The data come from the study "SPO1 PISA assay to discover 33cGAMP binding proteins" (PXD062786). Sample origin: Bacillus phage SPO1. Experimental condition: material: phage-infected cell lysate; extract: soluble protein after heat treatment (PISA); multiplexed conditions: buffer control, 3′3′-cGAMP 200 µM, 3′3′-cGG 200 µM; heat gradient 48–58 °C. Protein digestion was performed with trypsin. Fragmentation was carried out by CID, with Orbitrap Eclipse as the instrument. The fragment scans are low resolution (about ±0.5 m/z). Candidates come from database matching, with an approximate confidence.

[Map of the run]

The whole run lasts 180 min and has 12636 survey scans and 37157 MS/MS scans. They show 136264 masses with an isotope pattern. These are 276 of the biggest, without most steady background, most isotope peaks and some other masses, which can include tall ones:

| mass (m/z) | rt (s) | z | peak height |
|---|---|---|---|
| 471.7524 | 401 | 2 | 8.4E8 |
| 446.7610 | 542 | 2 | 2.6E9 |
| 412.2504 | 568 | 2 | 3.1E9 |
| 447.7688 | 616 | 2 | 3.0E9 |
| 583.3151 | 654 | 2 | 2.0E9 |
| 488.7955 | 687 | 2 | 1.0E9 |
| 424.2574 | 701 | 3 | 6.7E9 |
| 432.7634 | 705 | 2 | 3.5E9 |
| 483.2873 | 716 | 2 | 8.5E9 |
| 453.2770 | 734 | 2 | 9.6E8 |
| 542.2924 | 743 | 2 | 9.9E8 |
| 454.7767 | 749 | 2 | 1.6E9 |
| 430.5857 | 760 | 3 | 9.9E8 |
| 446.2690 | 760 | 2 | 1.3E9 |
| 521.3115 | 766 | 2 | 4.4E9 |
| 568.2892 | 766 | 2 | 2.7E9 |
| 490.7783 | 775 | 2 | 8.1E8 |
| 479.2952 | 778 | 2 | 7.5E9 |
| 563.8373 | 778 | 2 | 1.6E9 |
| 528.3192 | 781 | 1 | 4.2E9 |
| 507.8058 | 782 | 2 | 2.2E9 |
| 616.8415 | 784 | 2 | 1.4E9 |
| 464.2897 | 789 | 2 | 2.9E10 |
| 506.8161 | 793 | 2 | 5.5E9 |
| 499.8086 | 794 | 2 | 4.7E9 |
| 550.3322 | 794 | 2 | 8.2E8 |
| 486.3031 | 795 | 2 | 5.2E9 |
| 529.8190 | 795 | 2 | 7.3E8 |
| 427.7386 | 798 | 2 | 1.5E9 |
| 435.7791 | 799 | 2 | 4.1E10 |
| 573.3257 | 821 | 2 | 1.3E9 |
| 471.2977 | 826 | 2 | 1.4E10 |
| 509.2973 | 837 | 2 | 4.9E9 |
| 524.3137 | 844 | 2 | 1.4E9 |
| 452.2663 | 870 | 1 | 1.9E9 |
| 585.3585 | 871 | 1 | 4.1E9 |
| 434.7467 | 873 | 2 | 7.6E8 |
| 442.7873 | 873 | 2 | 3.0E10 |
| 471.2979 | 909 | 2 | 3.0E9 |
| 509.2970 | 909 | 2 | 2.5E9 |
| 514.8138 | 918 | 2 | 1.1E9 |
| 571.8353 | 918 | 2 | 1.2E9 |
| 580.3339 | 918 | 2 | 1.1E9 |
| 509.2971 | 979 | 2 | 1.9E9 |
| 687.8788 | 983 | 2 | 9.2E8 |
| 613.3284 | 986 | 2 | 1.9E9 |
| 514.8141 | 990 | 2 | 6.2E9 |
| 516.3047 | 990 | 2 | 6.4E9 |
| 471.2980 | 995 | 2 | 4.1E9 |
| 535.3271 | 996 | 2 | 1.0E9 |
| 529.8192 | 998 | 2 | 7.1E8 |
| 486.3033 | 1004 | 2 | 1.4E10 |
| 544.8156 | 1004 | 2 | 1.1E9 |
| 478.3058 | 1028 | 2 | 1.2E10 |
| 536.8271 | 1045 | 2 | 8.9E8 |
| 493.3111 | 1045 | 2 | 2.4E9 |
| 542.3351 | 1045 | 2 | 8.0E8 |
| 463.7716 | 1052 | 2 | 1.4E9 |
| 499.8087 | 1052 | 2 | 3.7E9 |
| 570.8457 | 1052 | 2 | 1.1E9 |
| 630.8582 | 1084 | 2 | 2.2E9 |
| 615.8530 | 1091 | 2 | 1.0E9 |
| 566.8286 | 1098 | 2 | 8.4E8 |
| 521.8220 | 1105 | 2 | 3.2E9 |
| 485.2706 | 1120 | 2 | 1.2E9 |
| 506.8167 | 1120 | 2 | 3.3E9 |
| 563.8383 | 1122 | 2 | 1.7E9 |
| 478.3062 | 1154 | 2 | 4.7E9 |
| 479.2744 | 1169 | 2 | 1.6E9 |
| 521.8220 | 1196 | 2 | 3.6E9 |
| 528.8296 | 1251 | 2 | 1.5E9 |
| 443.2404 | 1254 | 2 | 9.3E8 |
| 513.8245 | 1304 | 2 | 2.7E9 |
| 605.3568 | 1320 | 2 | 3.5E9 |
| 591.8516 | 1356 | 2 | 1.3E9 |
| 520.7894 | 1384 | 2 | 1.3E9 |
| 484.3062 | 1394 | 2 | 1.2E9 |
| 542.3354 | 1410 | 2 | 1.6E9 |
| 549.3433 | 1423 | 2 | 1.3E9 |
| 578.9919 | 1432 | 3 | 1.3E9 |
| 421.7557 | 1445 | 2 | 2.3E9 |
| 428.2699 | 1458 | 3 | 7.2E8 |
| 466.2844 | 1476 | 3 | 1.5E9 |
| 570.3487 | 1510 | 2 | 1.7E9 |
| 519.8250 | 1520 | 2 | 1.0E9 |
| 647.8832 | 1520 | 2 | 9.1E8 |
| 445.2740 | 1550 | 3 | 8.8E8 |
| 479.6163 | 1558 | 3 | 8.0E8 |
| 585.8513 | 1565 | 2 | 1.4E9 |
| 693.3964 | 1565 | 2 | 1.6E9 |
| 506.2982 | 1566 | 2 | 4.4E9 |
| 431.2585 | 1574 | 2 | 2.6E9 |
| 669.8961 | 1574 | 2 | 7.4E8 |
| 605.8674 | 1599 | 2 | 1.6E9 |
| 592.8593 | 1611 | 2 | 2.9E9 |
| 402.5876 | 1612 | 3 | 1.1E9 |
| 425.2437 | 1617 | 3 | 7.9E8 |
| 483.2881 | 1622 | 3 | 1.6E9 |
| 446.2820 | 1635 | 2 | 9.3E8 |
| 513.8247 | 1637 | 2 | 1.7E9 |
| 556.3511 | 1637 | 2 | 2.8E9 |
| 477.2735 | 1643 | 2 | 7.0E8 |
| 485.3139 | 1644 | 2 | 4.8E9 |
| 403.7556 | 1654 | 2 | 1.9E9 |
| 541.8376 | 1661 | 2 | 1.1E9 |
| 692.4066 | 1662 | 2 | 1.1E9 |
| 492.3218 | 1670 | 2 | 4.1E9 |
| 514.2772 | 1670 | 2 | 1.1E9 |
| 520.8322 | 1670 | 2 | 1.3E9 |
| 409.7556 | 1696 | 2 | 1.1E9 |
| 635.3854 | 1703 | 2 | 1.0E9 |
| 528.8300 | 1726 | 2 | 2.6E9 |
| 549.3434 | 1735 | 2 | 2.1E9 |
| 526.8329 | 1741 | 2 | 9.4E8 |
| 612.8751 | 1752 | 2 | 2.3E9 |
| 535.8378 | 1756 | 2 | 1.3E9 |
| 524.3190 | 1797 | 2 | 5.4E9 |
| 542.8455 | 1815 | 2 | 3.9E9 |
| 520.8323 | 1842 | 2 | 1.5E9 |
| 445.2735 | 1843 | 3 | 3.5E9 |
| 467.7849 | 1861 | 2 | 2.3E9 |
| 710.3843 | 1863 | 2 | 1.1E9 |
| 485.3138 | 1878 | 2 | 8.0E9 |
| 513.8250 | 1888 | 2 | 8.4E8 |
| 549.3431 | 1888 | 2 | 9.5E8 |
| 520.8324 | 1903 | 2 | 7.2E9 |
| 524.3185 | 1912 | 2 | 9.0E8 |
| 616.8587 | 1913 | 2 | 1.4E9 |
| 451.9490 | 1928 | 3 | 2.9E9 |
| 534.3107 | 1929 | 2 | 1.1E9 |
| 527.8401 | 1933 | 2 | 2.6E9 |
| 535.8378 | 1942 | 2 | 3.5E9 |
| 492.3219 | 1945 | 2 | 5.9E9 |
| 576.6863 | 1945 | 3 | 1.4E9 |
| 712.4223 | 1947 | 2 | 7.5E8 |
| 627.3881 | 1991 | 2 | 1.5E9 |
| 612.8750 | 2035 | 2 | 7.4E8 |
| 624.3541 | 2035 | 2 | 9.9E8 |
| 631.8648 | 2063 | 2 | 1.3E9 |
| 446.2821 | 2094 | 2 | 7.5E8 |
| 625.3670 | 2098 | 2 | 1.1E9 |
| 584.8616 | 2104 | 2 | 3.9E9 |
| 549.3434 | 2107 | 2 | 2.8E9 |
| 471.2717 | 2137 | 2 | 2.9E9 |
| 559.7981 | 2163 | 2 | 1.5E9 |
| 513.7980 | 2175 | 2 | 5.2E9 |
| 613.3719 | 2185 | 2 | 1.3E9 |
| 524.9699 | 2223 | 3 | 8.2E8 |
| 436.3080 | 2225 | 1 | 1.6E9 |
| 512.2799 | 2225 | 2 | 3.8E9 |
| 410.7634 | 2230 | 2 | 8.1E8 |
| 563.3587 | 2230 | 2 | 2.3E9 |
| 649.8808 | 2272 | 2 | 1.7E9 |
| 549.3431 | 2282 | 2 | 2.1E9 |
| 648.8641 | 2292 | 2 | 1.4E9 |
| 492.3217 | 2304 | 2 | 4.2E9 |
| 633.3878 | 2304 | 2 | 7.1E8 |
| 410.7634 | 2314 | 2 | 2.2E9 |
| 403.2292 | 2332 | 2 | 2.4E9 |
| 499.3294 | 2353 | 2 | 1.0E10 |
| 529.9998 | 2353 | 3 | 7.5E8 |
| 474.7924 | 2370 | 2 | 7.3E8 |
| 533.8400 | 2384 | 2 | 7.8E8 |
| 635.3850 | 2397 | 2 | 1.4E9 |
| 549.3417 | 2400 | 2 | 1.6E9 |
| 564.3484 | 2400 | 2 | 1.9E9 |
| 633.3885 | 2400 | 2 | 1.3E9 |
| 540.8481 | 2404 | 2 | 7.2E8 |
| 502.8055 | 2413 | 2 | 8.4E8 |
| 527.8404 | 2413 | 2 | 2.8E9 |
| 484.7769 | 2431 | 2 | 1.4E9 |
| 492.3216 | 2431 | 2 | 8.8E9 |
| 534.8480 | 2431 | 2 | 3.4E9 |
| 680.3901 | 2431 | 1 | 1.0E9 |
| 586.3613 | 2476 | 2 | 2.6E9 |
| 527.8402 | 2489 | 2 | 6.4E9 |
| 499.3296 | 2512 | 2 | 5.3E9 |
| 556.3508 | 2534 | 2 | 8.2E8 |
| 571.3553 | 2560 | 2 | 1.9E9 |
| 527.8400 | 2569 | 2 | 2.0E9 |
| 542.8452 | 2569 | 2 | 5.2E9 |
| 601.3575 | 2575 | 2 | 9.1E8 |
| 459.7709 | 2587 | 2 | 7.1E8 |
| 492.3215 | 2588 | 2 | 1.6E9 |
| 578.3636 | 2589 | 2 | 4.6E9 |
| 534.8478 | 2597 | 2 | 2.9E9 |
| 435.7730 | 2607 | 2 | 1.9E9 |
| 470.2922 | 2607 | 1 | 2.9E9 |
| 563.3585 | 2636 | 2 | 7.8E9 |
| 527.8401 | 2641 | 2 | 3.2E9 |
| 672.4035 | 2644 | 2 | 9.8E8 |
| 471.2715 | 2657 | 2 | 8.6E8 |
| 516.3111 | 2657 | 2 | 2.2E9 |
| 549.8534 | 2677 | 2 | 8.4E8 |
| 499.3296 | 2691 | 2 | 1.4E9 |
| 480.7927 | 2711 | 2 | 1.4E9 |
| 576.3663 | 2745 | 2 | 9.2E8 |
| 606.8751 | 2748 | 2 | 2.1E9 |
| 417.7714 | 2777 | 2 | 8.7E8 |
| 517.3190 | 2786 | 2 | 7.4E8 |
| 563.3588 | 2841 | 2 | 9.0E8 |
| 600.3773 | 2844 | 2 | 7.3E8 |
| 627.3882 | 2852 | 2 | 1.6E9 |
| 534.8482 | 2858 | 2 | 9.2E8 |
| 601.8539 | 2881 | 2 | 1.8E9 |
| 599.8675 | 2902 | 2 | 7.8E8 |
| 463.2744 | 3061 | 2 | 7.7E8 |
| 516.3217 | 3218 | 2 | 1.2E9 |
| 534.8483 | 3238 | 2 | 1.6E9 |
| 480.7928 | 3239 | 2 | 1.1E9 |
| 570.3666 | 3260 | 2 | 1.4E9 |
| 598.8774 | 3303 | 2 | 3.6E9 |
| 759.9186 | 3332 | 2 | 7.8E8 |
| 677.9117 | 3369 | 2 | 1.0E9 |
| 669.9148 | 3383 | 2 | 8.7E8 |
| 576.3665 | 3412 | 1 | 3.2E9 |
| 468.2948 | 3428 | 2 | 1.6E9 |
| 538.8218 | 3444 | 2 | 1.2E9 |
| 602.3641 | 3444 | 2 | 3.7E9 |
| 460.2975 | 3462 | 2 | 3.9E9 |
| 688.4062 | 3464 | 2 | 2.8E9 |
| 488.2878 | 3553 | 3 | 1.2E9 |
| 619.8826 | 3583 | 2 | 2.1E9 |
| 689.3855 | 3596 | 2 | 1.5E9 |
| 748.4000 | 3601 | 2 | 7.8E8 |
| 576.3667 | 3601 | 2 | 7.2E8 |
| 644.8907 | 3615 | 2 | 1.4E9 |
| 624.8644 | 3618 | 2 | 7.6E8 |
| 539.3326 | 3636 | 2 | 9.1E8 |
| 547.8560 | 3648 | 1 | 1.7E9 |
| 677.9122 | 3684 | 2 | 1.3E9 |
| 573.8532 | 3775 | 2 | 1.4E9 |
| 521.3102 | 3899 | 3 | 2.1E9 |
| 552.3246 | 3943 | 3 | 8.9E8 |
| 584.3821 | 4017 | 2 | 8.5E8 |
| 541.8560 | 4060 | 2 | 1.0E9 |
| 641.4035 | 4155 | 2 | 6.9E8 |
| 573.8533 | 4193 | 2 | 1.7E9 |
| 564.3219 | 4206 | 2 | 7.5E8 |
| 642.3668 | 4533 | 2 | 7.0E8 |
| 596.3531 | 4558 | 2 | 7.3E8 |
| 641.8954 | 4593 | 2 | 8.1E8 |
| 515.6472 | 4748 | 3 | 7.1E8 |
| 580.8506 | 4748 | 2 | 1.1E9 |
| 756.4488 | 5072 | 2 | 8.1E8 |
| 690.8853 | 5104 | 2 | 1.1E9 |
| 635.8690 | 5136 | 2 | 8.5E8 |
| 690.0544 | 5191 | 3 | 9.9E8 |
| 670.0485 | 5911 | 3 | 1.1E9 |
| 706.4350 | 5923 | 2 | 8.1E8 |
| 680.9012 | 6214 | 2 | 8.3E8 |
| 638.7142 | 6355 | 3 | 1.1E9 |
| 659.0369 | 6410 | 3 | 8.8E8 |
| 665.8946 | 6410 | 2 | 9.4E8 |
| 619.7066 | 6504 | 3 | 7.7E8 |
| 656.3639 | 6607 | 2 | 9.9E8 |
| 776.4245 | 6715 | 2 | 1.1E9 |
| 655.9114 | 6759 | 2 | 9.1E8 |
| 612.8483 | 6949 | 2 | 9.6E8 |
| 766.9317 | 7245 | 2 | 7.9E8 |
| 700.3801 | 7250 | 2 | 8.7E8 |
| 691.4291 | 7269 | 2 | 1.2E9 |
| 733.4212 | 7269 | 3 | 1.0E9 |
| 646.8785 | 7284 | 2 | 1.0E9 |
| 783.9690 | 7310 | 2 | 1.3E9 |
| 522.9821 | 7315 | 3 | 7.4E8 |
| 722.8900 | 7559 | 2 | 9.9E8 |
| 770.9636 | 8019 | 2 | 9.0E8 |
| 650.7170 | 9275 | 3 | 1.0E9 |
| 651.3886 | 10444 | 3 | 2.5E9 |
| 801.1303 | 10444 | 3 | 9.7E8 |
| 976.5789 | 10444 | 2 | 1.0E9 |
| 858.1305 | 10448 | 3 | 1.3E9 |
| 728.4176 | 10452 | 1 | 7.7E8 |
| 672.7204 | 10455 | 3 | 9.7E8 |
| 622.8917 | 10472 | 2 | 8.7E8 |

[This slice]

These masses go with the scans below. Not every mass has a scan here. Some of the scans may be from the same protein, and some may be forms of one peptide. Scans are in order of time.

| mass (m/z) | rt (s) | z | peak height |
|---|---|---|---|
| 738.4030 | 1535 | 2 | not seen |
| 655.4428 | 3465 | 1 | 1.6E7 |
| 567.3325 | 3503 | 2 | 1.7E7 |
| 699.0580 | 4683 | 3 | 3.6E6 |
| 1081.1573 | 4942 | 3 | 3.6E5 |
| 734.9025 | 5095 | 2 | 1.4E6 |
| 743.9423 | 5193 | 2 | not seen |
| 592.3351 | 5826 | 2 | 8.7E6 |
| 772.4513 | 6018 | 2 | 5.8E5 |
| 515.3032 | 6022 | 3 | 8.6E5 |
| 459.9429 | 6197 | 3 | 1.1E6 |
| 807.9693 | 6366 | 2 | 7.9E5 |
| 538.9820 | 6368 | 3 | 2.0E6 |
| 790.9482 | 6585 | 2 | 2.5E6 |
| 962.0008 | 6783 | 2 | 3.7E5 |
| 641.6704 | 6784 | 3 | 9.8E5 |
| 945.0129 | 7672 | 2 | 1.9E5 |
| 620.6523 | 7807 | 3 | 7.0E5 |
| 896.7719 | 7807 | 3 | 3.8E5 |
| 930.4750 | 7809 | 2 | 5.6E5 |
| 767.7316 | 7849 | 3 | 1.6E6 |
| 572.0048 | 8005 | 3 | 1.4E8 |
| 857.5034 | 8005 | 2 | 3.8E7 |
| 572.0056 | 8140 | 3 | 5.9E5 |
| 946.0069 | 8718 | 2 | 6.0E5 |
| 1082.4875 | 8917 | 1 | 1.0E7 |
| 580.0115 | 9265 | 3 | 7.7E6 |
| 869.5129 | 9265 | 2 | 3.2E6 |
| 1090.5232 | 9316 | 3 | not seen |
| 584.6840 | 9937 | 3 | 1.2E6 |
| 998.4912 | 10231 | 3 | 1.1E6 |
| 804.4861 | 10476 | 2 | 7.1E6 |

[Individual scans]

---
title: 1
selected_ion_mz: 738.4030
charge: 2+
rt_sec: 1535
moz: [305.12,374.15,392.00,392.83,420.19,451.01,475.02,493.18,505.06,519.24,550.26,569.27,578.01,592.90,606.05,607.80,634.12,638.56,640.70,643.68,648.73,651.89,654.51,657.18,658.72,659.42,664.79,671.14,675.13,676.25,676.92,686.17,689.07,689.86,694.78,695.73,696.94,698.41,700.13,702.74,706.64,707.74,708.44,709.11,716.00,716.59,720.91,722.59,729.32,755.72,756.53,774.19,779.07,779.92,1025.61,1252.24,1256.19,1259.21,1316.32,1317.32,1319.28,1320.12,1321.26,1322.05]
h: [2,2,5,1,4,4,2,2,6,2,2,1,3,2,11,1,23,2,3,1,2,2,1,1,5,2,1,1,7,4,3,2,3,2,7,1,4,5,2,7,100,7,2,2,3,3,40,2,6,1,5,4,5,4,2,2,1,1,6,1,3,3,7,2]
Sequences that fit:
* (+304.21)-SQSGDM(+15.99)VK(+304.21) | 65%
Annotated peaks: b1+ (392.00) | b1+ isotope (392.83) | y1+ (451.01) | prec-H2O++ (729.32) | b5+ (779.07)

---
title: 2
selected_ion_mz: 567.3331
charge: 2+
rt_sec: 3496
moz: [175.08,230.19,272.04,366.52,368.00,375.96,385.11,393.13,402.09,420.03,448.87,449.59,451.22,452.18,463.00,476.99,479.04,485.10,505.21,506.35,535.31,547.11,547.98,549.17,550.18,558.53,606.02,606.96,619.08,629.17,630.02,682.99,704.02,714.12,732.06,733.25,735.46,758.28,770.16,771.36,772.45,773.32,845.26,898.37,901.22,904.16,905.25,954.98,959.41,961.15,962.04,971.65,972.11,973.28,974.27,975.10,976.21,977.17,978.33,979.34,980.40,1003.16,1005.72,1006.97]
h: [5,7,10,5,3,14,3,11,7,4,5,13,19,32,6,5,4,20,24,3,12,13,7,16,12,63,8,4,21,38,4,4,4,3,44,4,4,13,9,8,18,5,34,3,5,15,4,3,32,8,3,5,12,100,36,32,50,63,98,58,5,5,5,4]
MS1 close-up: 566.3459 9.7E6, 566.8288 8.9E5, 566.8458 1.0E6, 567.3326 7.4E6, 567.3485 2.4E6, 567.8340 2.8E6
Sequences that fit:
* (+304.21)-AENILNR | 98%
Annotated peaks: y1+ (175.08) | y2-NH3+ (272.04) | b1+ (375.96) | y3-NH3+ (385.11) | y3+ (402.09) | a2+ (476.99) | b2+ (505.21) | b2+ isotope (506.35) | prec-H2O++ (558.53) | b3+ (619.08) | y5+ (629.17) | y5+ isotope (630.02) | b4-H2O+ (714.12) | b4+ (732.06) | b4+ isotope (733.25) | y6+ (758.28) | b5+ (845.26) | b6+ (959.41)

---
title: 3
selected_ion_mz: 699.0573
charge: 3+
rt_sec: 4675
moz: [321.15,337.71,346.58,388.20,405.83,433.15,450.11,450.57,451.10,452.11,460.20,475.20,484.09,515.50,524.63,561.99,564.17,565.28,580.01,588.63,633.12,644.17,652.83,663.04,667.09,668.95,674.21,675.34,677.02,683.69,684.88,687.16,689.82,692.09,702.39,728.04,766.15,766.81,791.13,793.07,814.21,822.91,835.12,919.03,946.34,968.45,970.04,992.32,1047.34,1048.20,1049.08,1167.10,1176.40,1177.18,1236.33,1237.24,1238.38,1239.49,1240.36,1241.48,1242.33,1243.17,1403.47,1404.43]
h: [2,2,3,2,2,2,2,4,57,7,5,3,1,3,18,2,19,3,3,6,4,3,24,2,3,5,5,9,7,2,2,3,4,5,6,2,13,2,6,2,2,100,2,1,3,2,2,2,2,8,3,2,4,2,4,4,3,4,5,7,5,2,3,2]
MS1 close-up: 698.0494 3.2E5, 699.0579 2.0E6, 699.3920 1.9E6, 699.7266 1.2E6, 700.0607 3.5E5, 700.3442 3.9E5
Sequences that fit:
* (+304.21)-QEASDNVQQVQIK(+304.21) | 99%
Annotated peaks: y3++ (346.58) | y1+ (451.10) | y1+ isotope (452.11) | y5++ (460.20) | b6++ (475.20) | b7++ or y6++ (524.63) | b2+ (561.99) | y2+ (564.17) | y2+ isotope (565.28) | b8++ (588.63) | b3+ (633.12) | b9++ (652.83) | y3-H2O+ (674.21) | y3-NH3+ (675.34) | b11++ (766.15) | b12++ (822.91) | y6+ (1047.34) | b7+ (1048.20) | b7+ isotope (1049.08) | b8+ (1176.40) | b10+ (1403.47) | b10+ isotope (1404.43)

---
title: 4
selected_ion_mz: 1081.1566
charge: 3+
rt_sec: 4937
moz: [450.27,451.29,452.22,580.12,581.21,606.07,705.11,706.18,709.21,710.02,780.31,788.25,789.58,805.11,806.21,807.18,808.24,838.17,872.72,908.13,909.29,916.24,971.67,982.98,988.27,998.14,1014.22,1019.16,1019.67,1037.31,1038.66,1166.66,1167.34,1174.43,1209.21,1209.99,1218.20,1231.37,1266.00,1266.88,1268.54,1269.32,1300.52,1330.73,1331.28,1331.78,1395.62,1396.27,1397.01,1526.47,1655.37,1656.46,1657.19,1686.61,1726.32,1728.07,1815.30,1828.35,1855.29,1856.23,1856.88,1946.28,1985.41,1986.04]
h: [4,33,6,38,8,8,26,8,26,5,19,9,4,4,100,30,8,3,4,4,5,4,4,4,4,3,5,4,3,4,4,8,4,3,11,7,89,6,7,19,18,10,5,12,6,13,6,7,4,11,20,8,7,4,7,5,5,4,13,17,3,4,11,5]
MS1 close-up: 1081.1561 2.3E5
Sequences that fit:
* (+304.21)-GEDVTPPPSDEEEEEEEEEAEEK(+304.21) as its M+1 isotope | 99%
From: Gp6.2 (6.2, B6V2N8)
Annotated peaks: y1+ (451.29) | y1+ isotope (452.22) | y2+ (580.12) | y2+ isotope (581.21) | b3+ (606.07) | b4+ (705.11) | b4+ isotope (706.18) | y3+ (709.21) | y3+ isotope (710.02) | y4+ (780.31) | b5-H2O+ (788.25) | b5+ (806.21) | b5+ isotope (807.18) | b14++ (908.13) | y5+ (909.29) | b16++ (1037.31) | b18++ (1166.66) | y7+ (1167.34) | y18-H2O++ or y18-NH3++ (1209.21) | y18++ (1218.20) | b20++ (1266.88) | y19++ (1268.54) | b21++ (1330.73) | b22++ (1395.62) | b13+ (1686.61)

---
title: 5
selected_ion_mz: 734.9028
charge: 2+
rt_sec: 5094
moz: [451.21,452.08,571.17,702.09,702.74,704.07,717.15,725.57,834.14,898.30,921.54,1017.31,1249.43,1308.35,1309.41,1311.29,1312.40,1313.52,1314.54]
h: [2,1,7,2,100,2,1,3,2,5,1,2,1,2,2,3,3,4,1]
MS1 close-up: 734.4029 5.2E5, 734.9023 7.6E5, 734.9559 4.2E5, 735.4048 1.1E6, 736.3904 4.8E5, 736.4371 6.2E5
Sequences that fit:
* (+304.21)-M(+15.99)TTEDVIAIR | 40%
Annotated peaks: y5+ (571.17) | prec-H2O++ (725.57)

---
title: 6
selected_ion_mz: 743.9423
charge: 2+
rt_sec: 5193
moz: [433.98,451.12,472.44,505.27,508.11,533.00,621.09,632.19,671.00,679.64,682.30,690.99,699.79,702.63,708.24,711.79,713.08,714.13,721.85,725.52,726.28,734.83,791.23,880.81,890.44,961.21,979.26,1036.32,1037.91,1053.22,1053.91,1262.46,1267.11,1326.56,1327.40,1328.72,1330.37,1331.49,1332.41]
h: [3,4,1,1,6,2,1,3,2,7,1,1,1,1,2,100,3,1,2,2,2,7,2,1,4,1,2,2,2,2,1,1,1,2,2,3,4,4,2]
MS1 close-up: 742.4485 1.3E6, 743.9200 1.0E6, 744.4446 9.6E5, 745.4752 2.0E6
Sequences that fit:
* (+304.21)-EVVM(+15.99)SIGK(+304.21) | 90%
From: Gp6.2 (6.2, B6V2N8)
Annotated peaks: y1+ (451.12) | y2+ (508.11) | b2+ (533.00) | b3+ (632.19) | y4+ (708.24) | prec-H2O++ (734.83) | b6+ (979.26)

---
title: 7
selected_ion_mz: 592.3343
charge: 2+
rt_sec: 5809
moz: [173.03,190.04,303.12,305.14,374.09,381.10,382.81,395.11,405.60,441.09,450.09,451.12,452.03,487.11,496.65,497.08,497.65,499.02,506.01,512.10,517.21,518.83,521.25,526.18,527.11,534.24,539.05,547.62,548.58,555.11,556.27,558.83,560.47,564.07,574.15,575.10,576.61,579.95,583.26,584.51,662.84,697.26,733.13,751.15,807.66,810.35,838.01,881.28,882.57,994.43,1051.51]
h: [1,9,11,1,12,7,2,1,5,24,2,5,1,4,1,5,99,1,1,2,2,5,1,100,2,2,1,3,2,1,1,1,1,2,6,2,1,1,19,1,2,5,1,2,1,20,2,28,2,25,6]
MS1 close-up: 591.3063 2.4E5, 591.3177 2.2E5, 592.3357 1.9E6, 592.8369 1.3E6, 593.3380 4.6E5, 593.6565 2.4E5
Sequences that fit:
* (+304.21)-QTYIALGN | 99%
Annotated peaks: y2+ (190.04) | y3+ (303.12) | y4+ (374.09) | y5+ (487.11) | prec-H2O++ (583.26) | b3+ (697.26) | b4+ (810.35) | b5+ (881.28) | b6+ (994.43) | b7+ (1051.51)

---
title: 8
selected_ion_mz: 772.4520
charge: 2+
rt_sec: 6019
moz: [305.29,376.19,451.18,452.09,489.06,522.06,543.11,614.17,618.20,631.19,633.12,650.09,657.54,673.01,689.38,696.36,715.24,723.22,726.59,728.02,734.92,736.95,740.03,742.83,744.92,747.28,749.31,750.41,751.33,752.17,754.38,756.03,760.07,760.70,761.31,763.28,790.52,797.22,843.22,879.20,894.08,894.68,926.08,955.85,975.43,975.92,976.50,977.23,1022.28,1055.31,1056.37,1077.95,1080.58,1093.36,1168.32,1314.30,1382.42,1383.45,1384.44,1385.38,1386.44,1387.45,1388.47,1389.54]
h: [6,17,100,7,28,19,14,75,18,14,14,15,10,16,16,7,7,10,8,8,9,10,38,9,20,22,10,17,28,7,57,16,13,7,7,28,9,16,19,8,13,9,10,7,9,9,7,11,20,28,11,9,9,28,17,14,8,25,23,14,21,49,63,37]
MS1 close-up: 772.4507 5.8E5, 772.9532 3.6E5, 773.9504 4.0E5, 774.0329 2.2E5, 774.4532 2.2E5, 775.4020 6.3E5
Sequences that fit:
* (+304.21)-AIEEFQAK(+304.21) | 99%
From: Gp6.2 (6.2, B6V2N8)
Annotated peaks: b1+ (376.19) | y1+ (451.18) | y1+ isotope (452.09) | b2+ (489.06) | y2+ (522.06) | b3+ (618.20) | y3-NH3+ (633.12) | y3+ (650.09) | b4+ (747.28) | prec-H2O++ (763.28) | y4+ (797.22) | b5+ (894.08) | y5+ (926.08) | b6+ (1022.28) | y6+ (1055.31) | y6+ isotope (1056.37) | b7+ (1093.36) | y7+ (1168.32)

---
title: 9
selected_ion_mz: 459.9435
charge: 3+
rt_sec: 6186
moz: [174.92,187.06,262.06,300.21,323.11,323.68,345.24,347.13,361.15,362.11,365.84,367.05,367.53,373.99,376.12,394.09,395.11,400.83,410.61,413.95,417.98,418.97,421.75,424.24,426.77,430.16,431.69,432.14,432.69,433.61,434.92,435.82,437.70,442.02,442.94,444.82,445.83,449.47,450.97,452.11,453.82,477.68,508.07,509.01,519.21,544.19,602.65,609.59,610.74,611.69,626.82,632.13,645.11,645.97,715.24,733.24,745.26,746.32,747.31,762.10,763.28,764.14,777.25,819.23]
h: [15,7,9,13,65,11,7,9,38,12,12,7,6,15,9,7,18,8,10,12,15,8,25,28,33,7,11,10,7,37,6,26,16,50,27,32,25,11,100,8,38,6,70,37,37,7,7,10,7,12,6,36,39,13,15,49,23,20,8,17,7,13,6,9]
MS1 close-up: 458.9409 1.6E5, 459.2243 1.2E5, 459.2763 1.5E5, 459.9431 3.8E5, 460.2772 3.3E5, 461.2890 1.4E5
Sequences that fit:
* (+304.21)-LTITHFVSR | 99%
Annotated peaks: y1+ (174.92) | y2+ (262.06) | y5++ (323.11) | y3+ (361.15) | y3+ isotope (362.11) | y6++ (373.99) | b1+ (417.98) | b5-H2O++ (426.77) | y7++ (430.16) | b5++ (435.82) | prec-H2O+++ (453.82) | y4+ (508.07) | b2+ (519.21) | b3+ (632.13) | y5+ (645.11) | y5+ isotope (645.97) | b4-H2O+ (715.24) | b4+ (733.24)

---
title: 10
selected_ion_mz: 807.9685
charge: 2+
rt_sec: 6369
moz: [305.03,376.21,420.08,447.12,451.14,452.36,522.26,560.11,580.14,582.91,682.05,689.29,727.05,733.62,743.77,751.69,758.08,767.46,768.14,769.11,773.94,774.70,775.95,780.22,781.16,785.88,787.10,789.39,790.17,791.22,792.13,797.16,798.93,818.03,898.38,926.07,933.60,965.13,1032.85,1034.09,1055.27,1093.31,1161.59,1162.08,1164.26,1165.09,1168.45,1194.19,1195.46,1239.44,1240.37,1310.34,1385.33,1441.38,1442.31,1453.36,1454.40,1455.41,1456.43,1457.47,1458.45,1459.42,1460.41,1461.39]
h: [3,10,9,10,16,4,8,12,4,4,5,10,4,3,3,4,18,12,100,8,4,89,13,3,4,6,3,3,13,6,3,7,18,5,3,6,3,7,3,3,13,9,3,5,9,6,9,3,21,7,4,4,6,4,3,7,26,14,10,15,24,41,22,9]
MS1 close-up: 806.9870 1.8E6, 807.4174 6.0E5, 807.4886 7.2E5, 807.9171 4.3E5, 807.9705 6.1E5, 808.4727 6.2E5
Compared with scan 8, the neutral mass is about 71.03 Da heavier. The peaks in common include that scan's b1+, y1+, y2+, y4+, y6+ and y7+. Shifted by that mass: that scan's b2+ to 560.11 (b3+ here), b3+ to 689.29 (b4+ here), b6+ to 1093.31 (b7+ here), b7+ to 1164.26 (b8+ here).
Sequences that fit:
* (+304.21)-AAIEEFQAK(+304.21) | 99%
From: Gp6.2 (6.2, B6V2N8)
Annotated peaks: b1+ (376.21) | b2+ (447.12) | y1+ (451.14) | y2+ (522.26) | b3+ (560.11) | b4+ (689.29) | y4-NH3+ (780.22) | y4+ (797.16) | prec-H2O++ (798.93) | y6+ (1055.27) | b7+ (1093.31) | b8+ (1164.26) | b8+ isotope (1165.09) | y7+ (1168.45) | y8+ (1239.44) | y8+ isotope (1240.37)

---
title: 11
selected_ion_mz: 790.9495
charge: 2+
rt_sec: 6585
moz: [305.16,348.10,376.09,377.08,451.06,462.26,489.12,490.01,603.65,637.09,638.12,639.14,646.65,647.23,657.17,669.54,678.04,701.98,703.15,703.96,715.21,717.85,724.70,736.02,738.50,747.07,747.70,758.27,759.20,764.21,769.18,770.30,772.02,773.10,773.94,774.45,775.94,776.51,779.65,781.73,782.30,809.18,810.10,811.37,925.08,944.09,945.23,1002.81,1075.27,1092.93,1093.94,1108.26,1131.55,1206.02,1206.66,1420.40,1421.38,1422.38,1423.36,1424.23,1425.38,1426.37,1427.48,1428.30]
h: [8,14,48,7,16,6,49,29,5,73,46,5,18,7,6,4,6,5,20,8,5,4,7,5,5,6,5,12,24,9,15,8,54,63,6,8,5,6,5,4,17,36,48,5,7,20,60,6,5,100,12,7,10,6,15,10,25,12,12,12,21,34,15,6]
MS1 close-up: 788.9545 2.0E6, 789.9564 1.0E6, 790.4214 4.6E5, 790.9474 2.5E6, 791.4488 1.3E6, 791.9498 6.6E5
Sequences that fit:
* (+304.21)-ALPADGDWK(+304.21) | 50%
Annotated peaks: a1+ (348.10) | b1+ (376.09) | b1+ isotope (377.08) | y1+ (451.06) | b2+ (489.12) | y2+ (637.09) | b4+ (657.17) | b5+ (772.02) | prec-H2O++ (781.73) | y4+ (809.18) | b6-H2O+ (811.37) | b7+ (944.09) | y7-NH3+ (1075.27)

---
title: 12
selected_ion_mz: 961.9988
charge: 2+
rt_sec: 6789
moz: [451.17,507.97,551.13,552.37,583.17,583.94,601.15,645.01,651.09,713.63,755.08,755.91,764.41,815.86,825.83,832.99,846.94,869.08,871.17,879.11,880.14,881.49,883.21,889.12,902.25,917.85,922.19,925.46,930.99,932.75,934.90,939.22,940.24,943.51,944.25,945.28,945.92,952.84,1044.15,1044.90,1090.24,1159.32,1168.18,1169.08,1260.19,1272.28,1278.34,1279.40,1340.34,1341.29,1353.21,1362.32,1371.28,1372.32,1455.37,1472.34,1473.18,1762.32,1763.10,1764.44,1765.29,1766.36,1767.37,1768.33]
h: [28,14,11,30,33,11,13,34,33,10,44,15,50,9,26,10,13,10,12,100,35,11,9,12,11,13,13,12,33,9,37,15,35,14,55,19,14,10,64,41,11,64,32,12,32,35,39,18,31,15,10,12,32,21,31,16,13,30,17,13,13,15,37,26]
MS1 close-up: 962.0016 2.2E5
Sequences that fit:
* (+304.21)-YDGDAW(+31.99)DIVTK(+304.21) | 90%
Annotated peaks: y1+ (451.17) | y2+ (552.37) | b2+ (583.17) | y3+ (651.09) | b4+ (755.08) | b4+ isotope (755.91) | y4+ (764.41) | y5+ (879.11) | y5+ isotope (880.14) | prec-H2O++ (952.84) | b6+ (1044.15) | b7+ (1159.32) | y7+ (1168.18) | y7+ isotope (1169.08) | b8+ (1272.28) | y9+ (1340.34) | y9+ isotope (1341.29) | b9-H2O+ (1353.21) | b9+ (1371.28) | b9+ isotope (1372.32) | y10+ (1455.37) | b10+ (1472.34) | b10+ isotope (1473.18)

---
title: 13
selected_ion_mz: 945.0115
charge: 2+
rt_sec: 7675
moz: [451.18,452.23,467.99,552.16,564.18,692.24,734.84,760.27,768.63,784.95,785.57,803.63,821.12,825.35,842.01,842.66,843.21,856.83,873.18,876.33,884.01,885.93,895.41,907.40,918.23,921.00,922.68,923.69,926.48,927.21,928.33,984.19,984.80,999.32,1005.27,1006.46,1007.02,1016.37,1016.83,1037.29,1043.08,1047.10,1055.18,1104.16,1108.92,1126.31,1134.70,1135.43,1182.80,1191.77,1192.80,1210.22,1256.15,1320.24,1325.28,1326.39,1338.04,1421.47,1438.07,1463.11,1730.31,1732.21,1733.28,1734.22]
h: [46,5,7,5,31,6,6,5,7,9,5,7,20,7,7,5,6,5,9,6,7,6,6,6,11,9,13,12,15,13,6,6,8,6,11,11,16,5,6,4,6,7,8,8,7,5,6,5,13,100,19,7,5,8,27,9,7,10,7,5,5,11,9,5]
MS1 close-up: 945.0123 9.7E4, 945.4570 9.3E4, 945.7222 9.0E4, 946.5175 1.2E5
Sequences that fit:
* (+304.21)-YTTDVYYDIK(+304.21) | 99%
Annotated peaks: y1+ (451.18) | y1+ isotope (452.23) | b1+ (467.99) | y2+ (564.18) | b4+ (784.95) | b5+ (884.01) | y5+ (1005.27) | b6+ (1047.10) | b7+ (1210.22) | y8+ (1320.24) | b8+ (1325.28) | b8+ isotope (1326.39) | y9+ (1421.47)

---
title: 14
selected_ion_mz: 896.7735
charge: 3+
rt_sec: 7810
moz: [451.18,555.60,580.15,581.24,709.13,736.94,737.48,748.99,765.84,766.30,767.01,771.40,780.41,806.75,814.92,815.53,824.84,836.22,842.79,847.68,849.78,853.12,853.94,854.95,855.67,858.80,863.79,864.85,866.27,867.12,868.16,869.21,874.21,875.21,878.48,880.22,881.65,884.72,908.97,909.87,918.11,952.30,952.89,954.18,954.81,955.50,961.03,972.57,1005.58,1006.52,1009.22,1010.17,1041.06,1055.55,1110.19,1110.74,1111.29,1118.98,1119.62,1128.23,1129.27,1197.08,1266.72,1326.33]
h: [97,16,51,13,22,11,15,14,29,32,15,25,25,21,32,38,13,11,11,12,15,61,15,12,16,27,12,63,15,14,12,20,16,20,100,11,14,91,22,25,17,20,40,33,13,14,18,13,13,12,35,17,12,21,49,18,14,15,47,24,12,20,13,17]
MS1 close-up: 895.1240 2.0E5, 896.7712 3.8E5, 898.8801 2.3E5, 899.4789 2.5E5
Sequences that fit:
* (+304.21)-EDLSFLTSEM(+15.99)SSSTSGEEK(+304.21) | 99%
Annotated peaks: y1+ (451.18) | y2+ (580.15) | y2+ isotope (581.24) | y3+ (709.13) | y4+ (766.30) | y5+ (853.12) | y5+ isotope (853.94) | b13-H2O++ (858.80) | b14++ (918.11) | b15-H2O++ (952.89) | y6+ (954.18) | b6+ (1009.22) | b6+ isotope (1010.17) | b18-H2O++ or b7+ (1110.19) | b18++ (1119.62) | y8+ (1128.23) | y8+ isotope (1129.27) | b9+ (1326.33)

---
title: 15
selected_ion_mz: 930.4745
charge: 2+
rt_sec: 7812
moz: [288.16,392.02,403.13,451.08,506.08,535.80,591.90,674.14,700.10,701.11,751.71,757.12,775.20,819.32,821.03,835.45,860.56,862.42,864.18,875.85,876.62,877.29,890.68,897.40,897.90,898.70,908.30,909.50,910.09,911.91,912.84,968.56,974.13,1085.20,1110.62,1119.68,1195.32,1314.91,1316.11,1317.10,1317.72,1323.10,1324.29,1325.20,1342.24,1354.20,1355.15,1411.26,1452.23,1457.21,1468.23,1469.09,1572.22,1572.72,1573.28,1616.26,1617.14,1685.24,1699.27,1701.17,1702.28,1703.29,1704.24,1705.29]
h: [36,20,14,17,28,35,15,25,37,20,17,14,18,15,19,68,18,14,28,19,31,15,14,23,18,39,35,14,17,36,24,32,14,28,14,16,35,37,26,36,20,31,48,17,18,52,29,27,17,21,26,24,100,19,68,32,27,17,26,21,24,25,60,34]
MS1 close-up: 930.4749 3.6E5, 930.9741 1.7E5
Sequences that fit:
* (+304.21)-SNPATYTGVFDDIR | 99%
Annotated peaks: y2+ (288.16) | b1+ (392.02) | y3+ (403.13) | b2+ (506.08) | b4+ (674.14) | b5-H2O+ (757.12) | b5+ (775.20) | y7+ (821.03) | y9+ (1085.20) | b9+ (1195.32) | b10+ (1342.24) | y12+ (1354.20) | y12+ isotope (1355.15) | y13+ (1468.23) | y13+ isotope (1469.09) | b12+ (1572.72)

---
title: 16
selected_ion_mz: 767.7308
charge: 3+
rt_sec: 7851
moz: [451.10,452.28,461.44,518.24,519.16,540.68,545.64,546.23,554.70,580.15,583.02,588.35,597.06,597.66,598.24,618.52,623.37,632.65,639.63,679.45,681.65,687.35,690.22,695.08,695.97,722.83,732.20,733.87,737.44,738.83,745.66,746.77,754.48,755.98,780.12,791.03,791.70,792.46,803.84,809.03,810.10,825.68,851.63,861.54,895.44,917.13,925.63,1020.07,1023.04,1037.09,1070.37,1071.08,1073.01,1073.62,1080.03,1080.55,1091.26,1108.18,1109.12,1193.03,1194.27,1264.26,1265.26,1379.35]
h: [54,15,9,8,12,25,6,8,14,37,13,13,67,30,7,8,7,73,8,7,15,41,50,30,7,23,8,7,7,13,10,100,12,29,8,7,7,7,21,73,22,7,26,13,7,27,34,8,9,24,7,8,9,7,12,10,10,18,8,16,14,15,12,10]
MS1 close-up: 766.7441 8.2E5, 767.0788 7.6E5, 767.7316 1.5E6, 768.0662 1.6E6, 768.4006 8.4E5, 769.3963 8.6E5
Sequences that fit:
* (+304.21)-VNFDNEGIADINDEK(+304.21) | 99%
From: Gp6.2 (6.2, B6V2N8)
Annotated peaks: y1+ (451.10) | y1+ isotope (452.28) | y5++ (461.44) | y6++ (519.16) | b7++ (540.68) | y7-H2O++ (545.64) | y7++ (554.70) | y2+ (580.15) | b8++ (597.06) | b9++ (632.65) | y9++ (639.63) | b10++ (690.22) | y3+ (695.08) | y3+ isotope (695.97) | b11-H2O++ (737.44) | b11++ (746.77) | b4+ (780.12) | y4-H2O+ (791.03) | b12++ (803.84) | y4+ (809.03) | y4+ isotope (810.10) | b13++ (861.54) | b14++ (925.63) | b6+ (1023.04) | y6+ (1037.09) | y7-NH3+ (1091.26) | y7+ (1108.18) | y7+ isotope (1109.12) | b9+ (1264.26) | b9+ isotope (1265.26) | b10+ (1379.35)

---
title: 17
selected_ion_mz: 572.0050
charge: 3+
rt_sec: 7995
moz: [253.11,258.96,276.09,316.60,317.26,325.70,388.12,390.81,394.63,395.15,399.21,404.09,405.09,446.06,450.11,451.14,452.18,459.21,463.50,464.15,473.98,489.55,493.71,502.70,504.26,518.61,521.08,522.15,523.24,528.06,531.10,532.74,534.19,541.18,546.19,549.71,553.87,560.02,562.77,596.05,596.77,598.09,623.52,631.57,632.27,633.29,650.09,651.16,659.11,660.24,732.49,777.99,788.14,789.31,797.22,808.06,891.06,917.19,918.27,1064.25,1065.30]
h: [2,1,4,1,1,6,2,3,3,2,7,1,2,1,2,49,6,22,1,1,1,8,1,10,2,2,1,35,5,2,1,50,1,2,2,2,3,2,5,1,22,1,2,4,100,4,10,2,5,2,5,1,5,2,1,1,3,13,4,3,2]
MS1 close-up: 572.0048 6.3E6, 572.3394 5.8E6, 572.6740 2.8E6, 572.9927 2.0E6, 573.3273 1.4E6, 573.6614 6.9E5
Relative to scan 10, the neutral mass is about 99.07 Da heavier. Shared peaks include scan 10's y1+ and y2+. Moved by the same mass: scan 10's b3+ to 659.11 (b4+ here), b4+ to 788.14 (b5+ here).
Sequences that fit:
* (+304.21)-VAAIEEFQAK(+304.21) | 99%
From: Gp6.2 (6.2, B6V2N8)
Annotated peaks: b5++ (394.63) | y4++ (399.21) | y1+ (451.14) | y1+ isotope (452.18) | b6++ (459.21) | y2+ (522.15) | y2+ isotope (523.24) | b7++ (532.74) | b8++ (596.77) | b9++ (632.27) | y3+ (650.09) | y3+ isotope (651.16) | b4+ (659.11) | b4+ isotope (660.24) | b5+ (788.14) | b5+ isotope (789.31) | b6+ (917.19) | b6+ isotope (918.27) | b7+ (1064.25)

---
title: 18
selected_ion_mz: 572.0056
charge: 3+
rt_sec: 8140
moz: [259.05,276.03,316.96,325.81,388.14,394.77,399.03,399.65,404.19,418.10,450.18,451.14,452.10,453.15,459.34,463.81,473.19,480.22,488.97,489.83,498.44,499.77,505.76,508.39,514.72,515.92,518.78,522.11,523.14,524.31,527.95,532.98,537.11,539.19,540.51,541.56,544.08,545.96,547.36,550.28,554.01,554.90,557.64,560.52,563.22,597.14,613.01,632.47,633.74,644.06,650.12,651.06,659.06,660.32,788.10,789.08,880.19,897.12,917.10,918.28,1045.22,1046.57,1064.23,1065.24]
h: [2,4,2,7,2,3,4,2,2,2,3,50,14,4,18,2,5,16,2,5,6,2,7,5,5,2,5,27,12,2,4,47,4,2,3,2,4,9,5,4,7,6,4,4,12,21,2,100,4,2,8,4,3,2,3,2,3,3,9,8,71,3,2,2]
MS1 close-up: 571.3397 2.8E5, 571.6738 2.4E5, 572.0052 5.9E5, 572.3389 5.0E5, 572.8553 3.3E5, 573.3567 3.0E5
The same precursor as scan 17, but 2 min later. Recurring here: scan 17's b6++, b7+, b7++, b8++, b9++, y1+, y2+ and y3+.
Sequences that fit:
* (+304.21)-VAAIEEFQAK(+304.21) | 99%
From: Gp6.2 (6.2, B6V2N8)
Annotated peaks: y1+ (451.14) | y1+ isotope (452.10) | b6++ (459.34) | y2+ (522.11) | y2+ isotope (523.14) | b7++ (532.98) | b3+ (545.96) | b8++ (597.14) | b9++ (632.47) | y3+ (650.12) | y3+ isotope (651.06) | b4+ (659.06) | b5+ (788.10) | b6+ (917.10) | b7+ (1064.23) | b7+ isotope (1065.24)

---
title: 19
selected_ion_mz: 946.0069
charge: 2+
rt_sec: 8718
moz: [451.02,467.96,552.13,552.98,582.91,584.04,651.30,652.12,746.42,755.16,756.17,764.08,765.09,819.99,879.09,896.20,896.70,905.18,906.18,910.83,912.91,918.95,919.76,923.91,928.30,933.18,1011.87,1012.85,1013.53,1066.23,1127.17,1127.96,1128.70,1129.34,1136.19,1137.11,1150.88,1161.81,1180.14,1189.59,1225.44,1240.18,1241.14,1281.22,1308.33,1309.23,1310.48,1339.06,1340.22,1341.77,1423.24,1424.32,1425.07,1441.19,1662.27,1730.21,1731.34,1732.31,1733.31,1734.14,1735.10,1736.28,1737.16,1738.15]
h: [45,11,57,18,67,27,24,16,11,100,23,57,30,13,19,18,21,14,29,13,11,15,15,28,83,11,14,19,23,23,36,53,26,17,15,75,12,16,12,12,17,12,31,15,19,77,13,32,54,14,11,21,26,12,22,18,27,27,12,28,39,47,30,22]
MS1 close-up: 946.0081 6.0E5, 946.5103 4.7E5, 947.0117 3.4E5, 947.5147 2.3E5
Relative to scan 12, the neutral mass is about 31.98 Da lighter. Recurring here: scan 12's b2+, b4+, y1+, y2+, y3+, y4+ and y5+. Shifted by that mass: scan 12's b7+ to 1127.17, b8+ to 1240.18, y7+ to 1136.19, y9+ to 1308.33.
Sequences that fit:
* (+304.21)-YDGDAWDIVTK(+304.21) | 99%
Annotated peaks: y1+ (451.02) | b1+ (467.96) | y2+ (552.13) | y2+ isotope (552.98) | b2+ (582.91) | b2+ isotope (584.04) | y3+ (651.30) | b4+ (755.16) | b4+ isotope (756.17) | y4+ (764.08) | y4+ isotope (765.09) | y5+ (879.09) | b7+ (1127.17) | y7+ (1136.19) | b8+ (1240.18) | y9+ (1308.33)

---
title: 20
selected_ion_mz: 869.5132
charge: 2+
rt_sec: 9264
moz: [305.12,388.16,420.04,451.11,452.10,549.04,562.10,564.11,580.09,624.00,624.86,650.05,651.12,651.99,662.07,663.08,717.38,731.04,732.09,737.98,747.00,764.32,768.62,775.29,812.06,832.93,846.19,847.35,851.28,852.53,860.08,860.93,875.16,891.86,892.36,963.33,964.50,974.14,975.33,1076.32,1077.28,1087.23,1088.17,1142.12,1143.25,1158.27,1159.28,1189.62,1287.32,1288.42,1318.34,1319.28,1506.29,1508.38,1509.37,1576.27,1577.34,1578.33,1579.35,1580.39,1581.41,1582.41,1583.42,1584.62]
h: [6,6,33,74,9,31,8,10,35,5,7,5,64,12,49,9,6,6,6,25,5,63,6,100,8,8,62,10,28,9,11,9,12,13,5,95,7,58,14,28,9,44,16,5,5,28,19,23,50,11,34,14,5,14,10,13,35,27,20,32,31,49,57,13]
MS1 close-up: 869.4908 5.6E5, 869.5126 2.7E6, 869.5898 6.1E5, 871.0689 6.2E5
Sequences that fit:
* (+304.21)-DELIAQLAEK(+304.21) | 99%
Annotated peaks: b1+ (420.04) | y1+ (451.11) | y1+ isotope (452.10) | b2+ (549.04) | y2-H2O+ (562.10) | y2+ (580.09) | y3+ (651.12) | y3+ isotope (651.99) | b3+ (662.07) | b3+ isotope (663.08) | y4+ (764.32) | b4+ (775.29) | b5+ (846.19) | b5+ isotope (847.35) | prec-H2O++ (860.08) | y5-NH3+ (875.16) | y5+ (892.36) | y6+ (963.33) | y6+ isotope (964.50) | b6+ (974.14) | b6+ isotope (975.33) | y7+ (1076.32) | y7+ isotope (1077.28) | b7+ (1087.23) | b7+ isotope (1088.17) | b8+ (1158.27) | b8+ isotope (1159.28) | y8+ (1189.62) | b9+ (1287.32) | b9+ isotope (1288.42) | y9+ (1318.34) | y9+ isotope (1319.28)

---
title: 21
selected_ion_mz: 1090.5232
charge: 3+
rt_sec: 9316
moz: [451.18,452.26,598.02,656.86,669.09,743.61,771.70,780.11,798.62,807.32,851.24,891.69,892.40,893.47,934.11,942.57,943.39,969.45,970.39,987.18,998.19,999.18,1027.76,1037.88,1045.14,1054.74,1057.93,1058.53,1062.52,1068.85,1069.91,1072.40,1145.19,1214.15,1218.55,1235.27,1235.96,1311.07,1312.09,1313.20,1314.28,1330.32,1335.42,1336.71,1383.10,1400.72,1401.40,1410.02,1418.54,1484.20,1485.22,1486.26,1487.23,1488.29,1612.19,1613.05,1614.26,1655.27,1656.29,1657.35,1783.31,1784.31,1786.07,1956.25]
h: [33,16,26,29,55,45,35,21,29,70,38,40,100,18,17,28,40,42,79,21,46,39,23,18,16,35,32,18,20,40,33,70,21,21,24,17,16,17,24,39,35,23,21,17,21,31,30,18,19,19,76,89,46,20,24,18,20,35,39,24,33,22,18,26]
Sequences that fit: not identified

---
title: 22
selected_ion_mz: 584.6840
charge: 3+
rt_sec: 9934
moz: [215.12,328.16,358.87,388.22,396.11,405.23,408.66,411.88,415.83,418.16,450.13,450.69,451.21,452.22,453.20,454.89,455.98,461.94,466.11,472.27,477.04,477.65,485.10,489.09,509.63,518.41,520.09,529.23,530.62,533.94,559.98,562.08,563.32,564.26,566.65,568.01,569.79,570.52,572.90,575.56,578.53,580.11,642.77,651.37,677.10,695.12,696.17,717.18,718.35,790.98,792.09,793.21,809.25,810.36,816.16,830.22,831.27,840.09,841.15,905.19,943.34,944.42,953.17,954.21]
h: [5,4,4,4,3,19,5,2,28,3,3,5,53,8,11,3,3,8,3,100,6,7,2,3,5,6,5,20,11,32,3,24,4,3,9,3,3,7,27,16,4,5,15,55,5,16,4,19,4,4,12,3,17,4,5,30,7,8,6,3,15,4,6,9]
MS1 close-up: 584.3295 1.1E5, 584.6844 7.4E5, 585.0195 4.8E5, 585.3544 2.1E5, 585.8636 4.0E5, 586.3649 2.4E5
Sequences that fit:
* (+304.21)-IGLELLNDEK(+304.21) | 99%
Annotated peaks: y4++ (405.23) | b5++ (415.83) | b1+ (418.16) | y1+ (451.21) | y1+ isotope (452.22) | y5++ (461.94) | b6++ (472.27) | b7++ (529.23) | y2-H2O+ (562.08) | y2+ (580.11) | b9++ (651.37) | y3-H2O+ (677.10) | y3+ (695.12) | y3+ isotope (696.17) | b4+ (717.18) | b4+ isotope (718.35) | y4-NH3+ (792.09) | y4-NH3+ isotope (793.21) | y4+ (809.25) | y4+ isotope (810.36) | b5+ (830.22) | b5+ isotope (831.27) | b6+ (943.34) | b6+ isotope (944.42)

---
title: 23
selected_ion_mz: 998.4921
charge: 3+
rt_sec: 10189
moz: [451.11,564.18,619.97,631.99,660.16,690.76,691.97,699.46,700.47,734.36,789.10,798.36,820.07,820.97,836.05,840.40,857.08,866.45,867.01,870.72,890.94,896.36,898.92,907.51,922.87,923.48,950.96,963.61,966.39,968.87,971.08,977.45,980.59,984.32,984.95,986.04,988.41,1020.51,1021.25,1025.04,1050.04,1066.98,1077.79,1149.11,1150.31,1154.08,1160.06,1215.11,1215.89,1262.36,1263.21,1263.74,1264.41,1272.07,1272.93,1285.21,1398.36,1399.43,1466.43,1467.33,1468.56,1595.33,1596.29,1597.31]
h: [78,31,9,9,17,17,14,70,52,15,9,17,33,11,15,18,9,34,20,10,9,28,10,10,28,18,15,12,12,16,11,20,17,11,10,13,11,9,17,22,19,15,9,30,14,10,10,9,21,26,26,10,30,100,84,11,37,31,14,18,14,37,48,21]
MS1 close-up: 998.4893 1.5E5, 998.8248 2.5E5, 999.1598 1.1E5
Sequences that fit:
* (+304.21)-EADSLAEELGM(+15.99)EPFEEGM(+15.99)QLK(+304.21) | 99%
From: Gp6.2 (6.2, B6V2N8)
Annotated peaks: y1+ (451.11) | y2+ (564.18) | b3+ (619.97) | b10++ (660.16) | y9++ (699.46) | b12-H2O++ (789.10) | b12++ (798.36) | b5+ (820.07) | b5+ isotope (820.97) | y12++ (866.45) | y5+ (896.36) | y13++ (922.87) | b15++ (984.95) | b17++ (1077.79) | b8+ (1149.11) | b8+ isotope (1150.31) | b19++ (1215.11) | b9+ (1262.36) | b20++ (1272.07) | y9+ (1398.36) | y9+ isotope (1399.43) | b11+ (1466.43) | b12+ (1595.33)

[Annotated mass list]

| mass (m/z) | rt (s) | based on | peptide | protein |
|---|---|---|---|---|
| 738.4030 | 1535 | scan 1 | (+304.21)-SQSGDM(+15.99)VK(+304.21) (uncertain) | - |
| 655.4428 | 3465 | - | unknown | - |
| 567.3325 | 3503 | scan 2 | (+304.21)-AENILNR | - |
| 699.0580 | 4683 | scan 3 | (+304.21)-QEASDNVQQVQIK(+304.21) | - |
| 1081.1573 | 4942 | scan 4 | (+304.21)-GEDVTPPPSDEEEEEEEEEAEEK(+304.21) as its M+1 isotope | Gp6.2 (B6V2N8) |
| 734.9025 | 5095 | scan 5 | (+304.21)-M(+15.99)TTEDVIAIR (only a guess) | - |
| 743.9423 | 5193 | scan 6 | (+304.21)-EVVM(+15.99)SIGK(+304.21) | Gp6.2 (B6V2N8) |
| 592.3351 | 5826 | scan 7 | (+304.21)-QTYIALGN | - |
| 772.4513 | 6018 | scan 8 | (+304.21)-AIEEFQAK(+304.21) | Gp6.2 (B6V2N8) |
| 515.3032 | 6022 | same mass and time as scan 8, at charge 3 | (+304.21)-AIEEFQAK(+304.21) | Gp6.2 (B6V2N8) |
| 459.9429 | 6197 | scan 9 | (+304.21)-LTITHFVSR | - |
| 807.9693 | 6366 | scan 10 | (+304.21)-AAIEEFQAK(+304.21) | Gp6.2 (B6V2N8) |
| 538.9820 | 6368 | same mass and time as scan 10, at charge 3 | (+304.21)-AAIEEFQAK(+304.21) | Gp6.2 (B6V2N8) |
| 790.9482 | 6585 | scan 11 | (+304.21)-ALPADGDWK(+304.21) (uncertain) | - |
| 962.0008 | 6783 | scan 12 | (+304.21)-YDGDAW(+31.99)DIVTK(+304.21) | - |
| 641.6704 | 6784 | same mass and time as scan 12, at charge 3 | (+304.21)-YDGDAW(+31.99)DIVTK(+304.21) | - |
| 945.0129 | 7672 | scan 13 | (+304.21)-YTTDVYYDIK(+304.21) | - |
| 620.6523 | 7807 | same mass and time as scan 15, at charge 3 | (+304.21)-SNPATYTGVFDDIR | - |
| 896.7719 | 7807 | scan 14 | (+304.21)-EDLSFLTSEM(+15.99)SSSTSGEEK(+304.21) | - |
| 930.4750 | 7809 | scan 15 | (+304.21)-SNPATYTGVFDDIR | - |
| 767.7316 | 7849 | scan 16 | (+304.21)-VNFDNEGIADINDEK(+304.21) | Gp6.2 (B6V2N8) |
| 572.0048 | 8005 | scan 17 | (+304.21)-VAAIEEFQAK(+304.21) | Gp6.2 (B6V2N8) |
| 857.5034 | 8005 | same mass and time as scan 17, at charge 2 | (+304.21)-VAAIEEFQAK(+304.21) | Gp6.2 (B6V2N8) |
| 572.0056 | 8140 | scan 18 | (+304.21)-VAAIEEFQAK(+304.21) | Gp6.2 (B6V2N8) |
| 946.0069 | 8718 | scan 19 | (+304.21)-YDGDAWDIVTK(+304.21) | - |
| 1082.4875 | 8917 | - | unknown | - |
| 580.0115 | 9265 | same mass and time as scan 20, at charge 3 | (+304.21)-DELIAQLAEK(+304.21) | - |
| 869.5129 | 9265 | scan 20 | (+304.21)-DELIAQLAEK(+304.21) | - |
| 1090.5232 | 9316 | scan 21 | unknown | - |
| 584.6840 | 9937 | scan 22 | (+304.21)-IGLELLNDEK(+304.21) | - |
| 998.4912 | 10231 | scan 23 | (+304.21)-EADSLAEELGM(+15.99)EPFEEGM(+15.99)QLK(+304.21) | Gp6.2 (B6V2N8) |
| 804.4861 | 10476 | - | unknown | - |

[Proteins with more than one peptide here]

- Scans 4, 6, 8, 10, 16, 17, 18 and 23: 7 peptides of Gp6.2 (6.2, B6V2N8). These scans cover residues 13-35, 53-75, 86-106 and 109-118 of its 119 residues.